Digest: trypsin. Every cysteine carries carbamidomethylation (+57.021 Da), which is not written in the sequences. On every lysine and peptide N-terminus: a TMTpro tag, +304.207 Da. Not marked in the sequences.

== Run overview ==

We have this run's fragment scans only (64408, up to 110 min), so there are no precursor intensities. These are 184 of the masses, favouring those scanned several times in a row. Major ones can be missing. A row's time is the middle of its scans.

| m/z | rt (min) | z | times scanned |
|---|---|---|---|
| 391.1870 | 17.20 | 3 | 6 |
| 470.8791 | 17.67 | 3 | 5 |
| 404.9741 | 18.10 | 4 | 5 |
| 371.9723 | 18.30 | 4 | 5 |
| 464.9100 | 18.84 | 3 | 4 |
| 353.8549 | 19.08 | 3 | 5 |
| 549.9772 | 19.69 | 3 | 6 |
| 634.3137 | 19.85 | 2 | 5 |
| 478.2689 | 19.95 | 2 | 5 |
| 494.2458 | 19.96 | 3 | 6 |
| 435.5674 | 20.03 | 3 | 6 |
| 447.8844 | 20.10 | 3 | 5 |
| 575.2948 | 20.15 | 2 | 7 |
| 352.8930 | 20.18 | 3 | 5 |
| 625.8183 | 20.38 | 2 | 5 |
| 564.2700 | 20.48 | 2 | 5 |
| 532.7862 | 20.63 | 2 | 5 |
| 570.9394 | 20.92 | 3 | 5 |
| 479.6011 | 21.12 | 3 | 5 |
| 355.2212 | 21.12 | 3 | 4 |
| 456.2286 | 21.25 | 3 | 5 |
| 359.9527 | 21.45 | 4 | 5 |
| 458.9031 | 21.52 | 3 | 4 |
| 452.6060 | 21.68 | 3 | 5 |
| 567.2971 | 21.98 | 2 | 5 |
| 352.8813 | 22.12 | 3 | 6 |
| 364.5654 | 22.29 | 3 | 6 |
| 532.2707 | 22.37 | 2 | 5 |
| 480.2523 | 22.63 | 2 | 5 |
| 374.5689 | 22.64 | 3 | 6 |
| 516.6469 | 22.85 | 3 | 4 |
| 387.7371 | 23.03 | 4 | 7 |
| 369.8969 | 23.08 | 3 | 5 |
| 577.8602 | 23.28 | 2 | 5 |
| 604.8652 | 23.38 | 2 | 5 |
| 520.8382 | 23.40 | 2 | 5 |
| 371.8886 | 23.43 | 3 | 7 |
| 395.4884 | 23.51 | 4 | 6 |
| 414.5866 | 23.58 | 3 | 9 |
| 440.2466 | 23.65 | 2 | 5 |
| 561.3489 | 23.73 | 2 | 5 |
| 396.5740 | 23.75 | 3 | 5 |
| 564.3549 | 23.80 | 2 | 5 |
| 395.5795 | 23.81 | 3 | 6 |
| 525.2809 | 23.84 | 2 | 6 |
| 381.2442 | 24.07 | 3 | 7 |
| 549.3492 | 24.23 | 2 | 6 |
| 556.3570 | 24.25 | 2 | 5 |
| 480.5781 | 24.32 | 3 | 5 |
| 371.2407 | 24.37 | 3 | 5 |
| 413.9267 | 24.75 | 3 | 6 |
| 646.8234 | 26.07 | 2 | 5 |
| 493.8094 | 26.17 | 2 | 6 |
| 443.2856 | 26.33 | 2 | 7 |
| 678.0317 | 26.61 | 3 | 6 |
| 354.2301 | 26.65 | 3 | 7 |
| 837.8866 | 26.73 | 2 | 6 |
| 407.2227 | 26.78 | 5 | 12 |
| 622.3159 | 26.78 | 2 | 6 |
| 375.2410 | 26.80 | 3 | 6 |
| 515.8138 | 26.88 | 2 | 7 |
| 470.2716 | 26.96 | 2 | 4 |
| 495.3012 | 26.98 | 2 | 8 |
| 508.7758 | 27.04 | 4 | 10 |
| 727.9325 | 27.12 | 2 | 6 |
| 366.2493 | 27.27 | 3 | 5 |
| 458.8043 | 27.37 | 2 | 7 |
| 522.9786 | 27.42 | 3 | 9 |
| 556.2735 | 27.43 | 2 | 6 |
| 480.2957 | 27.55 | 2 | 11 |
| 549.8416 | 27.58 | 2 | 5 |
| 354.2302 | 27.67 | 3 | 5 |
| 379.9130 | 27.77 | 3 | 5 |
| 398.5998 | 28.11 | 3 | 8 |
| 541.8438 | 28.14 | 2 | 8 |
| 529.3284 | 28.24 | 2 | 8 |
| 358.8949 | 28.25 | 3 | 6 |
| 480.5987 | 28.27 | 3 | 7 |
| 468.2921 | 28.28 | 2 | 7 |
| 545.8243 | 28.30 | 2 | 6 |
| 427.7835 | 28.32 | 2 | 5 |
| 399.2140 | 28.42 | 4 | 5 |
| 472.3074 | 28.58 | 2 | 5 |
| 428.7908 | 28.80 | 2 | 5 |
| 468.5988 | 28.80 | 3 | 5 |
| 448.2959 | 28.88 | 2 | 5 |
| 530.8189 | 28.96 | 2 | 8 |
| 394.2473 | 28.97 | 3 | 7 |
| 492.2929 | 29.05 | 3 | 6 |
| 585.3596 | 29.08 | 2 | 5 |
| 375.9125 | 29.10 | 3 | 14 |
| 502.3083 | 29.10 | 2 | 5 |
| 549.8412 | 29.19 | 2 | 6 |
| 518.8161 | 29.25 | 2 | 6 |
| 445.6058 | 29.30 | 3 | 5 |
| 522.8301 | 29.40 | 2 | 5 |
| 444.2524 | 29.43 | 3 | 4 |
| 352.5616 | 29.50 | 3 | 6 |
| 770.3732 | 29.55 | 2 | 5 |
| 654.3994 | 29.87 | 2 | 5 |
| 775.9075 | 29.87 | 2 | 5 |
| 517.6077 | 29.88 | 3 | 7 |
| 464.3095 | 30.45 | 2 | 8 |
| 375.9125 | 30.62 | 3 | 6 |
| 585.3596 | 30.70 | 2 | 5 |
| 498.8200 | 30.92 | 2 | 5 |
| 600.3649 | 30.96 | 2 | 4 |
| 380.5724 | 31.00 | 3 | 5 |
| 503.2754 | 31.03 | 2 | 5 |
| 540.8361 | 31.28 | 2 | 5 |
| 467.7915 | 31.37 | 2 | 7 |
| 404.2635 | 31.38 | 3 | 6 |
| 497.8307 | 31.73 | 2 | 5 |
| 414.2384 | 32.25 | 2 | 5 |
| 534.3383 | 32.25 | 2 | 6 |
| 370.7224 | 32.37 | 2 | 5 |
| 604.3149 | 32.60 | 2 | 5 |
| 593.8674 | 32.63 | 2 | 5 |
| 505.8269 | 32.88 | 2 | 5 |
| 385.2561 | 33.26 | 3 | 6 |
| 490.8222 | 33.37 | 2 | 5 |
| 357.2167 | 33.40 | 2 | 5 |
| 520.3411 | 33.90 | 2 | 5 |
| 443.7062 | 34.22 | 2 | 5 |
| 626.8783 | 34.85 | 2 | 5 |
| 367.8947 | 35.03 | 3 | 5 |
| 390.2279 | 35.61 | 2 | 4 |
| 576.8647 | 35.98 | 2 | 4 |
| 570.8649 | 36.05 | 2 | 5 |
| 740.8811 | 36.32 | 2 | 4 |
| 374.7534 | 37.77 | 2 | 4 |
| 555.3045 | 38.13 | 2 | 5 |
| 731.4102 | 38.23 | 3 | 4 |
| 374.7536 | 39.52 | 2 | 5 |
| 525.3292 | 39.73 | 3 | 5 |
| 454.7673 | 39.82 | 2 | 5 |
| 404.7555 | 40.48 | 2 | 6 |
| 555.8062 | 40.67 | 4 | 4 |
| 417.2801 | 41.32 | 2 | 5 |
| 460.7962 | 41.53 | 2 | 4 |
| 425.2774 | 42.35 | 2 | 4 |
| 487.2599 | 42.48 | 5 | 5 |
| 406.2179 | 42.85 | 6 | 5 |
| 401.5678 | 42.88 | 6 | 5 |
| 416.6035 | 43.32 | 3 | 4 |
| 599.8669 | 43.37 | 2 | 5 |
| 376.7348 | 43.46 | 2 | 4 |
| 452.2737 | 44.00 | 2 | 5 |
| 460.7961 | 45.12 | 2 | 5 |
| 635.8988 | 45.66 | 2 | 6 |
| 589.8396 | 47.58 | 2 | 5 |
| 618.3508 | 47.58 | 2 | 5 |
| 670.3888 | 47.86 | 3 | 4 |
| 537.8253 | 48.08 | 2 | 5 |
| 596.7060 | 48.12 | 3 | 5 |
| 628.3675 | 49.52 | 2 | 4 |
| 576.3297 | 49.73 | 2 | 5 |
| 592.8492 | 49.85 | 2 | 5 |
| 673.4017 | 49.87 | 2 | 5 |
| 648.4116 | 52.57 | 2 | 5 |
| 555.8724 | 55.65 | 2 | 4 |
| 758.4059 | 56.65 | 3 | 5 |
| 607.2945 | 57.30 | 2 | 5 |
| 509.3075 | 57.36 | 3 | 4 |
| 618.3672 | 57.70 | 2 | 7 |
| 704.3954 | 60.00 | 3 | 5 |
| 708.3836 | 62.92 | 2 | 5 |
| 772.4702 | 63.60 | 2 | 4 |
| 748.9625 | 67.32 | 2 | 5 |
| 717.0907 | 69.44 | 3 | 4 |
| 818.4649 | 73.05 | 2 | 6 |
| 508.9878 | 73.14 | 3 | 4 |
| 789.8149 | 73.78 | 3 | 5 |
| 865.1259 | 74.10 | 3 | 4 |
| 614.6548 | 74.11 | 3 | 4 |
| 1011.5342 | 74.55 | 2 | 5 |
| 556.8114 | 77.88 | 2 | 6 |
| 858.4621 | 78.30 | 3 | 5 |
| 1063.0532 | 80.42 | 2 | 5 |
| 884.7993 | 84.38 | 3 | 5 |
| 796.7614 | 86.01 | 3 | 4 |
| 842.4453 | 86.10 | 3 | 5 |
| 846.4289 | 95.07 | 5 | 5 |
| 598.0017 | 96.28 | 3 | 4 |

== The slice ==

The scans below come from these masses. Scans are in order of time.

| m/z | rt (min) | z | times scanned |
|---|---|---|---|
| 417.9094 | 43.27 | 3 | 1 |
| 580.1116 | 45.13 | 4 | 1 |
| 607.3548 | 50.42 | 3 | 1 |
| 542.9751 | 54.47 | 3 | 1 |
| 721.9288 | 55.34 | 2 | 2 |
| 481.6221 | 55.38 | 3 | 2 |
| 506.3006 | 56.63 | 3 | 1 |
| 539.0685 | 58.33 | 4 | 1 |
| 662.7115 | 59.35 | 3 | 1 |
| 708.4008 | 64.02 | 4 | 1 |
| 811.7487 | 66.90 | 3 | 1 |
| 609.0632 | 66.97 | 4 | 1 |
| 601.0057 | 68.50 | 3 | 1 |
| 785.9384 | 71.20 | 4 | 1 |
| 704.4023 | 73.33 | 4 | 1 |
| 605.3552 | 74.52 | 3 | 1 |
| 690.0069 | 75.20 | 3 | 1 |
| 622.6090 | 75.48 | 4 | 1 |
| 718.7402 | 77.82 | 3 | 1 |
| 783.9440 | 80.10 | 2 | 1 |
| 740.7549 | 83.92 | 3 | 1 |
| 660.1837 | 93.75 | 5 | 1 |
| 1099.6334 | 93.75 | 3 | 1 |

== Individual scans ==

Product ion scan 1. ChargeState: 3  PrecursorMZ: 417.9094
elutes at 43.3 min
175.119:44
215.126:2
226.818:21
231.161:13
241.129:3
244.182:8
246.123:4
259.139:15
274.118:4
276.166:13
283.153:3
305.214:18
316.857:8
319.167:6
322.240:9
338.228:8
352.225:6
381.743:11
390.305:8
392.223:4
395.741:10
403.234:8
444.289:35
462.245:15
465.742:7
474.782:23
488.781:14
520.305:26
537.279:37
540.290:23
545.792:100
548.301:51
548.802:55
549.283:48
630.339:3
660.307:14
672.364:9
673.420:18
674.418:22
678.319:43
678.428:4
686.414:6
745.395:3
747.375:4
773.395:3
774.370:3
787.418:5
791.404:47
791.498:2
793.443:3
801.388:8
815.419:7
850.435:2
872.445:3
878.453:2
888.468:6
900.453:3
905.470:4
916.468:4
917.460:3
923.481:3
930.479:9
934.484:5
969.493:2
First choice: RIESWTR 99%
Labelled peaks: y1 at 175.119; b1(2+) at 231.161; y2-17 at 259.139; y2 at 276.166; whole tag at 305.214; b3(2+) at 352.225; b4(2+) at 395.741; y3 at 462.245; b5(2+) at 488.781; y4 at 549.283; y5-18 at 660.307; y5 at 678.319; b3-17 at 686.414; y6-18 at 773.395; y6 at 791.404

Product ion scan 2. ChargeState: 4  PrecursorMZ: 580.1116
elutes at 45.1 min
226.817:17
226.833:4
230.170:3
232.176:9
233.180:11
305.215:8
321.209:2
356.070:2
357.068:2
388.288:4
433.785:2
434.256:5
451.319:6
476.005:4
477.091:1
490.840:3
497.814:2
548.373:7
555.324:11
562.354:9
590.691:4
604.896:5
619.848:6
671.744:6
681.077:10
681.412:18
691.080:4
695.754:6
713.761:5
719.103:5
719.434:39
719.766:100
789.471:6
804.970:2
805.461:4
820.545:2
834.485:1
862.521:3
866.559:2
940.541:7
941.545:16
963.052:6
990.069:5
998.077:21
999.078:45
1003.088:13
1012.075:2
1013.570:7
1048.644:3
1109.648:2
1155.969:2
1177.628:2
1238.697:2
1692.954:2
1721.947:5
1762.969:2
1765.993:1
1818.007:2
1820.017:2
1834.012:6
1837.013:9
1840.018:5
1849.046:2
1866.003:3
First choice: EKQDEVKKP 90%
Labelled peaks: whole tag at 305.215; b2(2+) at 433.785; b1 at 434.256; y3(2+) at 490.840; b3(2+) at 497.814; y2 at 548.373; b4(2+) at 555.324; b7(3+) at 590.691; y5(2+) at 604.896; b5(2+) at 619.848; b2 at 866.559; b4 at 1109.648; b5 at 1238.697

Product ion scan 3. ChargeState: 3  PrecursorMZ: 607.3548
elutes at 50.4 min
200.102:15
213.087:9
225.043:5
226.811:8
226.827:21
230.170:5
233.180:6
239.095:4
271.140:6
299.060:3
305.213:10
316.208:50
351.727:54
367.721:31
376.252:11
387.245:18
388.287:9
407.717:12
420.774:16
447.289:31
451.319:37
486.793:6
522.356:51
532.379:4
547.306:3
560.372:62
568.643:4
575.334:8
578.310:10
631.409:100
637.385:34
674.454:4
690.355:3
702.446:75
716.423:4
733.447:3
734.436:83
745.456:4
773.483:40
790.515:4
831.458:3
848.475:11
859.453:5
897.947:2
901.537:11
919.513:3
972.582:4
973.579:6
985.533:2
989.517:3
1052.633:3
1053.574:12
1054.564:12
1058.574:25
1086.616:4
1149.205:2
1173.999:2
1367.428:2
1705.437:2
First choice: AAIAAAQANPN[Deamidated]AK 99%
Labelled peaks: int AQ at 200.102; int PN[Deamidated] at 213.087; int AAQ at 271.140; whole tag at 305.213; y4(2+) at 367.721; b1 at 376.252; b2 at 447.289; y1 at 451.319; y2 at 522.356; a3 at 532.379; b3 at 560.372; b4 at 631.409; y3 at 637.385; a5 at 674.454; b5 at 702.446; y4-18 at 716.423; y4 at 734.436; b6 at 773.483; y5-17 at 831.458; y5 at 848.475; b7 at 901.537; y6 at 919.513; b8 at 972.582; b9 at 1086.616

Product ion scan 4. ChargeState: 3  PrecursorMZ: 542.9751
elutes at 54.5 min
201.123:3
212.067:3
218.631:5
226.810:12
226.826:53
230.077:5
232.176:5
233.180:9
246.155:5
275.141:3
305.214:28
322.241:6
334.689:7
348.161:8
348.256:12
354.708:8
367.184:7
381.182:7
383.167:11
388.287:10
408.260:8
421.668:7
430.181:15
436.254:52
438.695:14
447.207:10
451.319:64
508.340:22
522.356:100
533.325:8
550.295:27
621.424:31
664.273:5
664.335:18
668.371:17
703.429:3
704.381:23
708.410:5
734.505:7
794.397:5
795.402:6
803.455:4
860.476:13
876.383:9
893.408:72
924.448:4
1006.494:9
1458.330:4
First choice: MNNNDLVAK 99%
Labelled peaks: int ND at 230.077; whole tag at 305.214; a1 at 408.260; b1 at 436.254; y1 at 451.319; y2 at 522.356; b2 at 550.295; y3 at 621.424; b3 at 664.335; y4 at 734.505; b5-17 at 876.383; b5 at 893.408; b6 at 1006.494

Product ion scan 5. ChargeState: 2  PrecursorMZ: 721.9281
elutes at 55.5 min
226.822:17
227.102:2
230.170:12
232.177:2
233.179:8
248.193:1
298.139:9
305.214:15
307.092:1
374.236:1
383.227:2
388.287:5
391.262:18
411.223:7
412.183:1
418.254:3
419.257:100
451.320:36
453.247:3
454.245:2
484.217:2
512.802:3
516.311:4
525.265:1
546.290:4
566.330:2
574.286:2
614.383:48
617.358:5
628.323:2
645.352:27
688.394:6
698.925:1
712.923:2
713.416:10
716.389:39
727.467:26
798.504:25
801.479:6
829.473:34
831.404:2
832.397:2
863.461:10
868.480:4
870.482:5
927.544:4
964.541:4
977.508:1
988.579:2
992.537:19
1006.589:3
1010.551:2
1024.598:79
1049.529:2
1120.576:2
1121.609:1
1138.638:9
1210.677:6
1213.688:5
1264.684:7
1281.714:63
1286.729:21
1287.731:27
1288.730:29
First choice: NPEALYK 99%
Labelled peaks: int PE at 227.102; int PEA at 298.139; whole tag at 305.214; a1 at 391.262; int PEAL at 411.223; b1 at 419.257; y1 at 451.320; y6(2+) at 512.802; b2 at 516.311; int PEALY at 574.286; y2 at 614.383; a3 at 617.358; b3-17 at 628.323; b3 at 645.352; a4 at 688.394; precursor-18(2+) at 712.923; precursor-17(2+) at 713.416; b4 at 716.389; y3 at 727.467; y4 at 798.504; a5 at 801.479; b5 at 829.473; y5 at 927.544; a6 at 964.541; b6 at 992.537; y6-18 at 1006.589; y6 at 1024.598

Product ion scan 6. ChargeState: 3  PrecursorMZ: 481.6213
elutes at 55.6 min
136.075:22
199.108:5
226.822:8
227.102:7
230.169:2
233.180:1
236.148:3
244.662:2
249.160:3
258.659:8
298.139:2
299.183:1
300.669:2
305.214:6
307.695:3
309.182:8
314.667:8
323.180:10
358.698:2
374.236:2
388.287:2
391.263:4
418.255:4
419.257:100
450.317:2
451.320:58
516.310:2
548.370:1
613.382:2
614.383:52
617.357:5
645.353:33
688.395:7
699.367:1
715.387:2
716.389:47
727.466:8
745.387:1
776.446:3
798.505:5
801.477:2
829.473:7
Same neutral mass as scan 5, at another charge and at about the same time. Shared peaks include that scan's b2, b3, b4, b5, y1, y2, y3 and y4.
First choice: NPEALYK 99%
Labelled peaks: Y immonium at 136.075; int PE-28 at 199.108; int PE at 227.102; int PEA at 298.139; y2-17(2+) at 299.183; whole tag at 305.214; y2(2+) at 307.695; a1 at 391.263; b1 at 419.257; y1 at 451.320; b2 at 516.310; y2 at 614.383; a3 at 617.357; b3 at 645.353; a4 at 688.395; b4-17 at 699.367; b4 at 716.389; y3 at 727.466; y4 at 798.505; a5 at 801.477; b5 at 829.473

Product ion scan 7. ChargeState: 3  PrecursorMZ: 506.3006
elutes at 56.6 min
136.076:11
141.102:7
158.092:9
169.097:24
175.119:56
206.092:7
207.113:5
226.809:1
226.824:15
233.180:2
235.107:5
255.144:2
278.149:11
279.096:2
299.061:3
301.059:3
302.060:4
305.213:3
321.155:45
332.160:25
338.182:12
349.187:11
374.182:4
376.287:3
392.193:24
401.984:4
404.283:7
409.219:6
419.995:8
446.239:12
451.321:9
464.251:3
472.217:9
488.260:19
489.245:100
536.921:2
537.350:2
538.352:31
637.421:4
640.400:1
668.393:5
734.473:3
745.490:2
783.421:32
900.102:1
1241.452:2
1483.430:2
First choice: VTYDPVSK 99%
Labelled peaks: Y immonium at 136.076; whole tag at 305.213; a1 at 376.287; b1 at 404.283; y1 at 451.321; y2 at 538.352; y3 at 637.421; a3 at 640.400; b3 at 668.393; y4 at 734.473; b4 at 783.421

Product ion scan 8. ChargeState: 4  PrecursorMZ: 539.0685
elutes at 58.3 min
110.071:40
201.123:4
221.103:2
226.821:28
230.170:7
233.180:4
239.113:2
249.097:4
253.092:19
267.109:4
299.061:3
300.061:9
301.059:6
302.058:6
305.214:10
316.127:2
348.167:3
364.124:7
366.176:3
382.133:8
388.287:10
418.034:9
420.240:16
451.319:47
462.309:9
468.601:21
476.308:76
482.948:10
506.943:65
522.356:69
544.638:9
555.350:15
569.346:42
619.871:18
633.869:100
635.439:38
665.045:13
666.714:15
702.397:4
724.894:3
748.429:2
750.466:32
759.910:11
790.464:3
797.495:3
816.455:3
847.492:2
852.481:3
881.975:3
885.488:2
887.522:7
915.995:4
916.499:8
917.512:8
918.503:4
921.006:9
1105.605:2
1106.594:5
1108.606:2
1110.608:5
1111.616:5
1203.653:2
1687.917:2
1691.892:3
First choice: DVKWEHDLAK 99%
Labelled peaks: H immonium at 110.071; int EH-28 at 239.113; int EH-18 at 249.097; int HD at 253.092; int EH at 267.109; whole tag at 305.214; int WE at 316.127; int EHD-18 at 364.124; int HDL at 366.176; int EHD at 382.133; b1 at 420.240; y1 at 451.319; b6(3+) at 468.601; b3(2+) at 476.308; b7(3+) at 506.943; y2 at 522.356; b8(3+) at 544.638; b4(2+) at 569.346; b5(2+) at 633.869; y3 at 635.439; b6(2+) at 702.397; int KWE at 748.429; y4 at 750.466; b7(2+) at 759.910; b8(2+) at 816.455; int VKWE at 847.492; int KWEH at 885.488; y5 at 887.522

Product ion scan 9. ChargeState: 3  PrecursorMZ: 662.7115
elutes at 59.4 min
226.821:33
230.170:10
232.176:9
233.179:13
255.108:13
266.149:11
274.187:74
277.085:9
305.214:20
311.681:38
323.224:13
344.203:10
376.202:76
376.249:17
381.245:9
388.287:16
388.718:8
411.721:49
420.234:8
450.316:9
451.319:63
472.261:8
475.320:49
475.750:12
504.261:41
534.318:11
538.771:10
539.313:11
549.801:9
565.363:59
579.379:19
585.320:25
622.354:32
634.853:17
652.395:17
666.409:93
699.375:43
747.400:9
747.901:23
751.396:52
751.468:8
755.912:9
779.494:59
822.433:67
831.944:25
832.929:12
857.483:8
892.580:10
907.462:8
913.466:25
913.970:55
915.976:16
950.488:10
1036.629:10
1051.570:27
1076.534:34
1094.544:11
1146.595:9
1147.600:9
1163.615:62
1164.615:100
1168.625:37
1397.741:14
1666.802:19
First choice: AVM[Oxidation]EAQGSILTNK 99%
Labelled peaks: whole tag at 305.214; b1 at 376.249; y4-18(2+) at 381.245; y1 at 451.319; b2 at 475.320; y2 at 565.363; b3 at 622.354; y3 at 666.409; y11-18(2+) at 747.400; b4 at 751.396; y4 at 779.494; b5 at 822.433; y5 at 892.580; b6 at 950.488; y7 at 1036.629; b8-18 at 1076.534; b8 at 1094.544
Further peaks fit a co-eluting peptide: YAIVANDVR, 2+, precursor 662.88. Ions: y2 at 274.187; b2 at 539.313; b3 at 652.395; b4 at 751.468; y8 at 857.483; b7 at 1051.570

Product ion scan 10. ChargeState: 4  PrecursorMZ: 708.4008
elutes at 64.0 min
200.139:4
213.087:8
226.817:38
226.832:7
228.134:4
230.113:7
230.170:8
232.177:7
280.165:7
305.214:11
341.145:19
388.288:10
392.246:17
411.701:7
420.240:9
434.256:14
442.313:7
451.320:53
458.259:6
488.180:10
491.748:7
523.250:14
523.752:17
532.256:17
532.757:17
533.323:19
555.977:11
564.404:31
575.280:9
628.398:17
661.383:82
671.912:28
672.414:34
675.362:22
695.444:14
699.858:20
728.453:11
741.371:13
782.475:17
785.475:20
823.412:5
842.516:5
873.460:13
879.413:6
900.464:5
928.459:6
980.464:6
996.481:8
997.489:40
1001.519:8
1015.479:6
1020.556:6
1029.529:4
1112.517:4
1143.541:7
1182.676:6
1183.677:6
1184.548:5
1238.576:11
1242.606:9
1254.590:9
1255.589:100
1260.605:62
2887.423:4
First choice: EVQPDQM[Oxidation]INISGSLDKK 99%
Labelled peaks: whole tag at 305.214; int QPD at 341.145; b1 at 434.256; y2(2+) at 442.313; y1 at 451.320; int PDQM[Oxidation] at 488.180; b2 at 533.323; y6(2+) at 628.398; b3 at 661.383; y7(2+) at 671.912; y7(2+) M+1 at 672.414; y8(2+) at 728.453; y9(2+) at 785.475; b5 at 873.460; b6 at 1001.519
Further peaks fit a co-eluting peptide: SPADM[Oxidation]GTTMQSMLK, 3+, precursor 708.03. Ions: y2 at 564.404; b4 at 675.362; y3 at 695.444; y4 at 782.475; b6 at 879.413; b7 at 980.464

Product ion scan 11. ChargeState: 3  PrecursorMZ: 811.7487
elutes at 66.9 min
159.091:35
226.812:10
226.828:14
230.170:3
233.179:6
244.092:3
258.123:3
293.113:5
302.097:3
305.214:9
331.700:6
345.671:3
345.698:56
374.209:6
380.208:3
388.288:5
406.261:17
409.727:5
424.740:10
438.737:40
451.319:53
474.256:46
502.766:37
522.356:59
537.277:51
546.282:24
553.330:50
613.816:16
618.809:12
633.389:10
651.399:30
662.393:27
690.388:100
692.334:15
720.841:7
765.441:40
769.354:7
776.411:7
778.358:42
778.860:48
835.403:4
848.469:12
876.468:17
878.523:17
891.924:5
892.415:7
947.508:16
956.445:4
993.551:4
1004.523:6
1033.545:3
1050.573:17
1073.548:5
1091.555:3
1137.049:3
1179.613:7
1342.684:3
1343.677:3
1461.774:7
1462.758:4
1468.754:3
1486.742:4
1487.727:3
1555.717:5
First choice: TFHWAGSYEGDLNEAK 99%
Labelled peaks: W immonium at 159.091; int NE at 244.092; int WA at 258.123; int YE at 293.113; int EGD at 302.097; whole tag at 305.214; b3(2+) at 345.698; b1 at 406.261; b4(2+) at 438.737; y1 at 451.319; b5(2+) at 474.256; b6(2+) at 502.766; y2 at 522.356; b7-18(2+) at 537.277; b7(2+) at 546.282; b2 at 553.330; b8-18(2+) at 618.809; y3-18 at 633.389; y3 at 651.399; a3 at 662.393; b3 at 690.388; b9(2+) at 692.334; b10(2+) at 720.841; y4 at 765.441; b11-18(2+) at 769.354; b11(2+) at 778.358; b11(2+) M+1 at 778.860; a4 at 848.469; b4 at 876.468; y5 at 878.523; b13(2+) at 891.924; b5 at 947.508; b14(2+) at 956.445; y6 at 993.551; b6 at 1004.523; y7-17 at 1033.545; y7 at 1050.573; b7-18 at 1073.548; b7 at 1091.555; y8 at 1179.613; y9 at 1342.684; y9 M+1 at 1343.677; y11 at 1486.742; b11 at 1555.717

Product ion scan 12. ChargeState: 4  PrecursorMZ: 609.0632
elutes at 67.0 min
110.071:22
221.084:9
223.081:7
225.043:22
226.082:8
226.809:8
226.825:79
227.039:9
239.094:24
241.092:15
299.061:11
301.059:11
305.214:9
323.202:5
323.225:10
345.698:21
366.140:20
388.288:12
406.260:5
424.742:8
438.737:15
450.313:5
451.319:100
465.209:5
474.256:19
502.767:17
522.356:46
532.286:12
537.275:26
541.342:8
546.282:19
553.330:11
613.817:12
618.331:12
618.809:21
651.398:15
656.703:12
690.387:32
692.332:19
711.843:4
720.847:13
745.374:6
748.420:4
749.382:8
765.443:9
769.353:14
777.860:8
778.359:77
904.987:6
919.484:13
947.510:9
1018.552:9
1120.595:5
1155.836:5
Same neutral mass as scan 11, at another charge and at about the same time. Shared peaks include that scan's b7(2+), b9(2+), b10(2+), b11(2+), y1, y2, y3 and y4.
First choice: TFHWAGSYEGDLNEAK 99%
Labelled peaks: H immonium at 110.071; whole tag at 305.214; b3(2+) at 345.698; b1 at 406.260; b4(2+) at 438.737; y1 at 451.319; b5(2+) at 474.256; b6(2+) at 502.767; y2 at 522.356; b7-18(2+) at 537.275; b7(2+) at 546.282; b2 at 553.330; b8-18(2+) at 618.809; y3 at 651.398; b3 at 690.387; b9(2+) at 692.332; b10-18(2+) at 711.843; b10(2+) at 720.847; y4-17 at 748.420; y4 at 765.443; b11-18(2+) at 769.353; b11(2+) at 778.359; b5 at 947.510

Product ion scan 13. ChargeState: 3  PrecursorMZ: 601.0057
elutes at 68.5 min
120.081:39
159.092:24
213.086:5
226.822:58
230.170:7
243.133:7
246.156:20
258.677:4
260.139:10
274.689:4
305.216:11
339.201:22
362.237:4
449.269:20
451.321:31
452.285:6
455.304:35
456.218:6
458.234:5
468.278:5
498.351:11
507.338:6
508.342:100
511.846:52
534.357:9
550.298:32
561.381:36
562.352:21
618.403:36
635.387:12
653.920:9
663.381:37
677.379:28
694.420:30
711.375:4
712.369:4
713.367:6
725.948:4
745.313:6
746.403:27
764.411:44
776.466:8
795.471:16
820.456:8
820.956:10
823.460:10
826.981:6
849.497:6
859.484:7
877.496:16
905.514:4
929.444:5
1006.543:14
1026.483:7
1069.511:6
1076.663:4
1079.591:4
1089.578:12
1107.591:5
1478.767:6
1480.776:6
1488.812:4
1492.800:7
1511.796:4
First choice: GSIN[Deamidated]SLETWGK 99%
Labelled peaks: W immonium at 159.092; int LE at 243.133; whole tag at 305.216; y3-17(2+) at 339.201; b1 at 362.237; b2 at 449.269; y1 at 451.321; y2 at 508.342; a3 at 534.357; b3 at 562.352; b4 at 677.379; y3 at 694.420; b5-18 at 746.403; b5 at 764.411; y4 at 795.471; a6 at 849.497; b6-18 at 859.484; b6 at 877.496; b7 at 1006.543; a8 at 1079.591; b8-18 at 1089.578; b8 at 1107.591

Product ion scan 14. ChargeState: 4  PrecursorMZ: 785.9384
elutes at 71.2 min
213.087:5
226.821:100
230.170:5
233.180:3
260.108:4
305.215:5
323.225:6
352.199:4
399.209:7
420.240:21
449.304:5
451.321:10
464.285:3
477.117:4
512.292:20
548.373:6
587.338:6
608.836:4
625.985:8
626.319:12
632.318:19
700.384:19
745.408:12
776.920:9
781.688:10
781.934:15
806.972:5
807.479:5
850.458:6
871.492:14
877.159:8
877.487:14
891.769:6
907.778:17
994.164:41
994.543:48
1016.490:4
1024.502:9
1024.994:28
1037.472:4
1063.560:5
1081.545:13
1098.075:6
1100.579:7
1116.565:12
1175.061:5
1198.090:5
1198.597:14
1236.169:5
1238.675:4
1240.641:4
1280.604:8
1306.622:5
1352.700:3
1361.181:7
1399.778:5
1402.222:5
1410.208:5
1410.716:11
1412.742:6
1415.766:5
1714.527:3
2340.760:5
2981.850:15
First choice: GGNIRDGIELLGLEPENKDIHSR 90%
Labelled peaks: whole tag at 305.215; y3 at 399.209; y4 at 512.292; y7(2+) at 587.338; b9(2+) at 608.836; y9(2+) at 700.384; precursor-17(4+) at 781.688; precursor-17(4+) M+1 at 781.934; b13(2+) at 806.972; b13(2+) M+1 at 807.479; b14(2+) at 871.492; b19(3+) at 877.159; b19(3+) M+1 at 877.487; y9 at 1399.778

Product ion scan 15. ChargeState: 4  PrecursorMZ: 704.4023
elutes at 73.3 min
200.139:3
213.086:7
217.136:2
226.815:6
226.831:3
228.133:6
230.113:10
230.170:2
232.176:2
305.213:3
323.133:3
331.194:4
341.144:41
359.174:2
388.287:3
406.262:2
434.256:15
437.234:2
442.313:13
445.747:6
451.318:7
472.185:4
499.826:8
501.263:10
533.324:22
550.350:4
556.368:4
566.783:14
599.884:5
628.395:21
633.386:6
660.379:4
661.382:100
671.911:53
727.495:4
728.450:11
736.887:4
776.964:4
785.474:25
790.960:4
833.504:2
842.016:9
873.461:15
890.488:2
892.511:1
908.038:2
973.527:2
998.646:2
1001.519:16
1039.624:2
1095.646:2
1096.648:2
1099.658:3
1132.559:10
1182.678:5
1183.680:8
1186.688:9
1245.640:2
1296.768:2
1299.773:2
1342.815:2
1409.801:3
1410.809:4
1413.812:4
Relative to scan 10, the neutral mass is about 15.99 Da lighter. Recurring here: scan 10's b5, b6, y1, y2(2+), y6(2+), y7(2+), y8(2+) and y9(2+).
First choice: EVQPDQMINISGSLDKK 99%
Labelled peaks: int VQ-28 at 200.139; int PD at 213.086; int VQ at 228.133; whole tag at 305.213; int QPD at 341.144; int MIN at 359.174; a1 at 406.262; b1 at 434.256; y2(2+) at 442.313; y1 at 451.318; int PDQM at 472.185; y3(2+) at 499.826; b2 at 533.324; y4(2+) at 556.368; y5(2+) at 599.884; y6(2+) at 628.395; a3 at 633.386; b3 at 661.382; y7(2+) at 671.911; y8(2+) at 728.450; y9-17(2+) at 776.964; y9(2+) at 785.474; y10-17(2+) at 833.504; y10(2+) at 842.016; b5 at 873.461; a6 at 973.527; y3 at 998.646; b6 at 1001.519; b7 at 1132.559; b8 at 1245.640; y7 at 1342.815

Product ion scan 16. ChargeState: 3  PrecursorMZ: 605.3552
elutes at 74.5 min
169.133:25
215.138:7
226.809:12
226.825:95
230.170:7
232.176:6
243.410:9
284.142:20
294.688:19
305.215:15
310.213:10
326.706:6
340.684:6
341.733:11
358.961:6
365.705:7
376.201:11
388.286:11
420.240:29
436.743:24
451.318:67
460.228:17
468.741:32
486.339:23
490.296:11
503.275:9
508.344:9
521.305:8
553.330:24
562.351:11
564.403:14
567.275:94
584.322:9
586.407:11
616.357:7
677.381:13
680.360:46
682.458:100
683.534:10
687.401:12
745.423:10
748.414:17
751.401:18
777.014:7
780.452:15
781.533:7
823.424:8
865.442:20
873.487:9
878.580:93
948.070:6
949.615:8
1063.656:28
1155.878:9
First choice: DM[Oxidation]IANAPVPVIVVR 99%
Labelled peaks: whole tag at 305.215; int PVI at 310.213; y6(2+) at 341.733; b1 at 420.240; y4 at 486.339; b2-64 at 503.275; int PVIVV at 508.344; b2 at 567.275; b3-64 at 616.357; b3 at 680.360; y6 at 682.458; b4-64 at 687.401; b4 at 751.401; y7 at 781.533; b5 at 865.442; y8 at 878.580; y9 at 949.615; y10 at 1063.656

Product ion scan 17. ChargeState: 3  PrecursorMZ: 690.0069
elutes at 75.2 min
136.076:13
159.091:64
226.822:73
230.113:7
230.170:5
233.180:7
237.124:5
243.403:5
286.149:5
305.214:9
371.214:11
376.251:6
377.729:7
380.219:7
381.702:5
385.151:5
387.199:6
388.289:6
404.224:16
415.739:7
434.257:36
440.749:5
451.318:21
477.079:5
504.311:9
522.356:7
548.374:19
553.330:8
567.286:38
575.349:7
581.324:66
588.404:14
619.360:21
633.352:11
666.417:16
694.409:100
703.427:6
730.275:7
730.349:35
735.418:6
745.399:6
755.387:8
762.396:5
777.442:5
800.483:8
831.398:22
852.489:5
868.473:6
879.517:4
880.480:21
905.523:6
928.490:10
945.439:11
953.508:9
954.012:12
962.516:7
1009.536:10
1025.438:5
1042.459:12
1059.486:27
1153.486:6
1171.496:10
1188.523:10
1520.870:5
First choice: EFLWENNTYYTQR 99%
Labelled peaks: Y immonium at 136.076; W immonium at 159.091; int TQ at 230.113; y2-17 at 286.149; whole tag at 305.214; y3-17 at 387.199; y3 at 404.224; b1 at 434.257; a2 at 553.330; y4 at 567.286; b2 at 581.324; a3 at 666.417; b3 at 694.409; y5 at 730.349; y6 at 831.398; a4 at 852.489; b4 at 880.480; y7 at 945.439; b5 at 1009.536; y8-17 at 1042.459; y8 at 1059.486; y9-17 at 1171.496; y9 at 1188.523

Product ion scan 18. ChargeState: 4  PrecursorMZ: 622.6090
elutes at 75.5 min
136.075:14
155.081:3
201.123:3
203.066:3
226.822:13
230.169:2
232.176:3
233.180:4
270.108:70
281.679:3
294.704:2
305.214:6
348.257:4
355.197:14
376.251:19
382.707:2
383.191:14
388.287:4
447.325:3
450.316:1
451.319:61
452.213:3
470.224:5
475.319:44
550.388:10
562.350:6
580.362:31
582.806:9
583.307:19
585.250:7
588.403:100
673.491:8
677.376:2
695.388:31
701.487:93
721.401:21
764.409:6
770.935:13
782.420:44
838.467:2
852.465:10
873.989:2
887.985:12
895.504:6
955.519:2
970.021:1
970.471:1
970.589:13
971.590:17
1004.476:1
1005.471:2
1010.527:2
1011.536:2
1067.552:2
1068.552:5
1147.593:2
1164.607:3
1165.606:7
First choice: DIIIDRPQADVYAYVK 90%
Labelled peaks: Y immonium at 136.075; whole tag at 305.214; y1 at 451.319; y2 at 550.388; b10(2+) at 721.401; b11(2+) at 770.935; b12(2+) at 852.465; b13(2+) at 887.985
Further peaks fit a co-eluting peptide: AVLLPGDLSDEK, 3+, precursor 622.37. Ions: b2 at 475.319; y2 at 580.362; b3 at 588.403; y3 at 695.388; b4 at 701.487; y4 at 782.420; y5 at 895.504; b7 at 970.589; y6 at 1010.527; y7 at 1067.552; y8 at 1164.607

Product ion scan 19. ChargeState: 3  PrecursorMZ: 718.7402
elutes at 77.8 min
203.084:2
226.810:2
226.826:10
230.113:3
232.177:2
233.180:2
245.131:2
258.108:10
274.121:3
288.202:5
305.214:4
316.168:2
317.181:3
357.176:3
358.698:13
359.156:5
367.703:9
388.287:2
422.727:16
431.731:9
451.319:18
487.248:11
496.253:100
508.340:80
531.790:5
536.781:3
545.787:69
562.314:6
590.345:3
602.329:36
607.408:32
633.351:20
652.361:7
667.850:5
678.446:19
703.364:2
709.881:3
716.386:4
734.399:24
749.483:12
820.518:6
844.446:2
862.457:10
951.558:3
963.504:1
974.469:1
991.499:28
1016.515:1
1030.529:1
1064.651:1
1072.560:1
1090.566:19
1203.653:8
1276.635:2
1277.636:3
First choice: EQATQEVLMAAAVGK 99%
Labelled peaks: int MA at 203.084; int TQ at 230.113; int LM at 245.131; int QE at 258.108; int MAA at 274.121; whole tag at 305.214; int LMA at 316.168; int QEV at 357.176; int TQE at 359.156; y1 at 451.319; y2 at 508.340; b2 at 562.314; y3 at 607.408; b3 at 633.351; y4 at 678.446; b4-18 at 716.386; b4 at 734.399; y5 at 749.483; y6 at 820.518; b5-18 at 844.446; b5 at 862.457; y7 at 951.558; a6 at 963.504; b6-17 at 974.469; b6 at 991.499; y8 at 1064.651; b7-18 at 1072.560; b7 at 1090.566; b8 at 1203.653

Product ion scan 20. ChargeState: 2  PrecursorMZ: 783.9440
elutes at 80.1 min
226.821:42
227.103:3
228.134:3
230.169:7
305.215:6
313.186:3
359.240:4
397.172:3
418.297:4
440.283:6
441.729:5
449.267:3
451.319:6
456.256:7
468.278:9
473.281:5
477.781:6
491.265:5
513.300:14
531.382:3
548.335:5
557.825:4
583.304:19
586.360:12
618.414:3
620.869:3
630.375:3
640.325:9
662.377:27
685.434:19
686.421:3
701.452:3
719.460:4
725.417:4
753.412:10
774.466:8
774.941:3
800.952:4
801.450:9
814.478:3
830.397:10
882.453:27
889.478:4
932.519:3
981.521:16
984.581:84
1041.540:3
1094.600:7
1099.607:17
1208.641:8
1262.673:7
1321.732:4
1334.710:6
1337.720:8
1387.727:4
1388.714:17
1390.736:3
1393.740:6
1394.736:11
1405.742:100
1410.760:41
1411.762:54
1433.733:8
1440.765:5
First choice: YDGIEVLNLAR 99%
Labelled peaks: whole tag at 305.215; y3 at 359.240; a1 at 440.283; y4-17 at 456.256; b1 at 468.278; y4 at 473.281; b2 at 583.304; y5 at 586.360; b3 at 640.325; y6 at 685.434; a4 at 725.417; b4 at 753.412; precursor-18(2+) at 774.941; y7 at 814.478; b5 at 882.453; b6 at 981.521; y9 at 984.581; b7 at 1094.600; y10 at 1099.607; b8 at 1208.641; b9 at 1321.732

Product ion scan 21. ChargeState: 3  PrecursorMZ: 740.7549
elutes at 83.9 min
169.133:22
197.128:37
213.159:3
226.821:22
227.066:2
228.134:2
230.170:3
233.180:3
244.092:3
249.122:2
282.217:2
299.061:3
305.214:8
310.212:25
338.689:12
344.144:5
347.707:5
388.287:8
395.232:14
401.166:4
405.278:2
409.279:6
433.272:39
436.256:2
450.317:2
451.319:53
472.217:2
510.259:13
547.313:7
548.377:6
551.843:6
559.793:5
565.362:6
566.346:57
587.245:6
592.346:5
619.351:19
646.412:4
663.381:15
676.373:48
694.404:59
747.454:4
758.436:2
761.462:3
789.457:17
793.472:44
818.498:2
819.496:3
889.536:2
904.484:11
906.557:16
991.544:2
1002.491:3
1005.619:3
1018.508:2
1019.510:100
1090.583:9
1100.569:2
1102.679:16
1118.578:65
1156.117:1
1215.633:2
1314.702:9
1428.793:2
First choice: QWGIDDVPVIVQDK 99%
Labelled peaks: int VP-28 at 169.133; int VP at 197.128; int VI at 213.159; int VQ at 228.134; int QD at 244.092; whole tag at 305.214; int PVI at 310.212; int IDD at 344.144; y3(2+) at 347.707; int GIDD at 401.166; a1 at 405.278; int VPVI at 409.279; b1 at 433.272; y1 at 451.319; int WGID at 472.217; y7(2+) at 551.843; y2 at 566.346; b2 at 619.351; b3 at 676.373; y3 at 694.404; a4 at 761.462; b4 at 789.457; y4 at 793.472; y5-17 at 889.536; b5 at 904.484; y5 at 906.557; b6-17 at 1002.491; y6 at 1005.619; b6 at 1019.510; a7 at 1090.583; b7-18 at 1100.569; y7 at 1102.679; b7 at 1118.578; b8 at 1215.633; b9 at 1314.702

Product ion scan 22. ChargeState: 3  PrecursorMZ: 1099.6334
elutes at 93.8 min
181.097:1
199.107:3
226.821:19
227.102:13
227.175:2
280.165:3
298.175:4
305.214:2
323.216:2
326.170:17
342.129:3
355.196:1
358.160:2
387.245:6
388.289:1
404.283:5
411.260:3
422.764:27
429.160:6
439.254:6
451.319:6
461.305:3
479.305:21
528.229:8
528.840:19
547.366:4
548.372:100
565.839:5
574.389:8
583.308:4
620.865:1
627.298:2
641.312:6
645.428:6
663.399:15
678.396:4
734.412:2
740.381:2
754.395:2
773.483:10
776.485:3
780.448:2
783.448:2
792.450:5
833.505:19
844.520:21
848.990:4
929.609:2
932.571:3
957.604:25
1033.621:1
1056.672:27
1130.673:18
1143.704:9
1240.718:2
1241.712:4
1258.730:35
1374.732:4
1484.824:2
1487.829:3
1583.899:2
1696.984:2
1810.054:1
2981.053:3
First choice: VGIAQAIVSDPEVLILDEPTVGLDPK 99%
Labelled peaks: int PT-18 at 181.097; int PT at 199.107; int PE at 227.102; int LI at 227.175; int PTV-18 at 280.165; int PTV at 298.175; whole tag at 305.214; int PEV at 326.170; int DPE at 342.129; int PTVG at 355.196; int LDE at 358.160; b1 at 404.283; int SDPE at 429.160; int PEVL at 439.254; y1 at 451.319; b2 at 461.305; y2 at 548.372; y8(2+) at 565.839; b3 at 574.389; int PTVGLD at 583.308; b4 at 645.428; y3 at 663.399; b5 at 773.483; y4 at 776.485; y12-17(2+) at 792.450; y5 at 833.505; b6 at 844.520; y13-17(2+) at 848.990; a7 at 929.609; y6 at 932.571; b7 at 957.604; y7 at 1033.621; b8 at 1056.672; y8 at 1130.673; b9 at 1143.704; b10-18 at 1240.718; b10-17 at 1241.712; b10 at 1258.730; y10 at 1374.732; b12 at 1484.824; y11 at 1487.829; b13 at 1583.899; b14 at 1696.984; b15 at 1810.054

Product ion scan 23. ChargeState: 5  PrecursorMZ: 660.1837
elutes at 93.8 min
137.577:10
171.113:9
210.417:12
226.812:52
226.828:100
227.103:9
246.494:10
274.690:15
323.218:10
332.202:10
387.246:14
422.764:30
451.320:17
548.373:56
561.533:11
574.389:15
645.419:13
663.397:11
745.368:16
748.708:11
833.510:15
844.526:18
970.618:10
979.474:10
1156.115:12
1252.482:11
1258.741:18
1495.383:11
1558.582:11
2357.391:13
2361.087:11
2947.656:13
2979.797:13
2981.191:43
The same neutral mass as scan 22, in a different charge state and at about the same time. Shared peaks include that scan's b3, b4, b6, b10, y1, y2, y3 and y5.
First choice: VGIAQAIVSDPEVLILDEPTVGLDPK 90%
Labelled peaks: y2(2+) at 274.690; y3(2+) at 332.202; y1 at 451.320; y2 at 548.373; b3 at 574.389; b4 at 645.419; y3 at 663.397; y5 at 833.510; b6 at 844.526; b10 at 1258.741

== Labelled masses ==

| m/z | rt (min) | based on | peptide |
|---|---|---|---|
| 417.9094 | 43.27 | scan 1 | RIESWTR |
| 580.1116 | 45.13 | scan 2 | EKQDEVKKP |
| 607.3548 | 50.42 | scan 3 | AAIAAAQANPN[Deamidated]AK |
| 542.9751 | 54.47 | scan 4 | MNNNDLVAK |
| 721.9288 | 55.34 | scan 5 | NPEALYK |
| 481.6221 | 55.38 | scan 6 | NPEALYK |
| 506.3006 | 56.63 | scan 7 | VTYDPVSK |
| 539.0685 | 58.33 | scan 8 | DVKWEHDLAK |
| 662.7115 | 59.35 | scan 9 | AVM[Oxidation]EAQGSILTNK |
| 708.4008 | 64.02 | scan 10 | EVQPDQM[Oxidation]INISGSLDKK |
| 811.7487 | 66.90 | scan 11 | TFHWAGSYEGDLNEAK |
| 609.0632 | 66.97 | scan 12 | TFHWAGSYEGDLNEAK |
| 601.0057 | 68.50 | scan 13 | GSIN[Deamidated]SLETWGK |
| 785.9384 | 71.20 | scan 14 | GGNIRDGIELLGLEPENKDIHSR |
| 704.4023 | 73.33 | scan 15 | EVQPDQMINISGSLDKK |
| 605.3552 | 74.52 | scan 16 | DM[Oxidation]IANAPVPVIVVR |
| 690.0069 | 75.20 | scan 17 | EFLWENNTYYTQR |
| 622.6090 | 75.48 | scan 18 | DIIIDRPQADVYAYVK |
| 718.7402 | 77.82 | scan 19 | EQATQEVLMAAAVGK |
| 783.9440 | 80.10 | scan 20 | YDGIEVLNLAR |
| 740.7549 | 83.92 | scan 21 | QWGIDDVPVIVQDK |
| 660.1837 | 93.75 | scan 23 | VGIAQAIVSDPEVLILDEPTVGLDPK |
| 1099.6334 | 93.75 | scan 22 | VGIAQAIVSDPEVLILDEPTVGLDPK |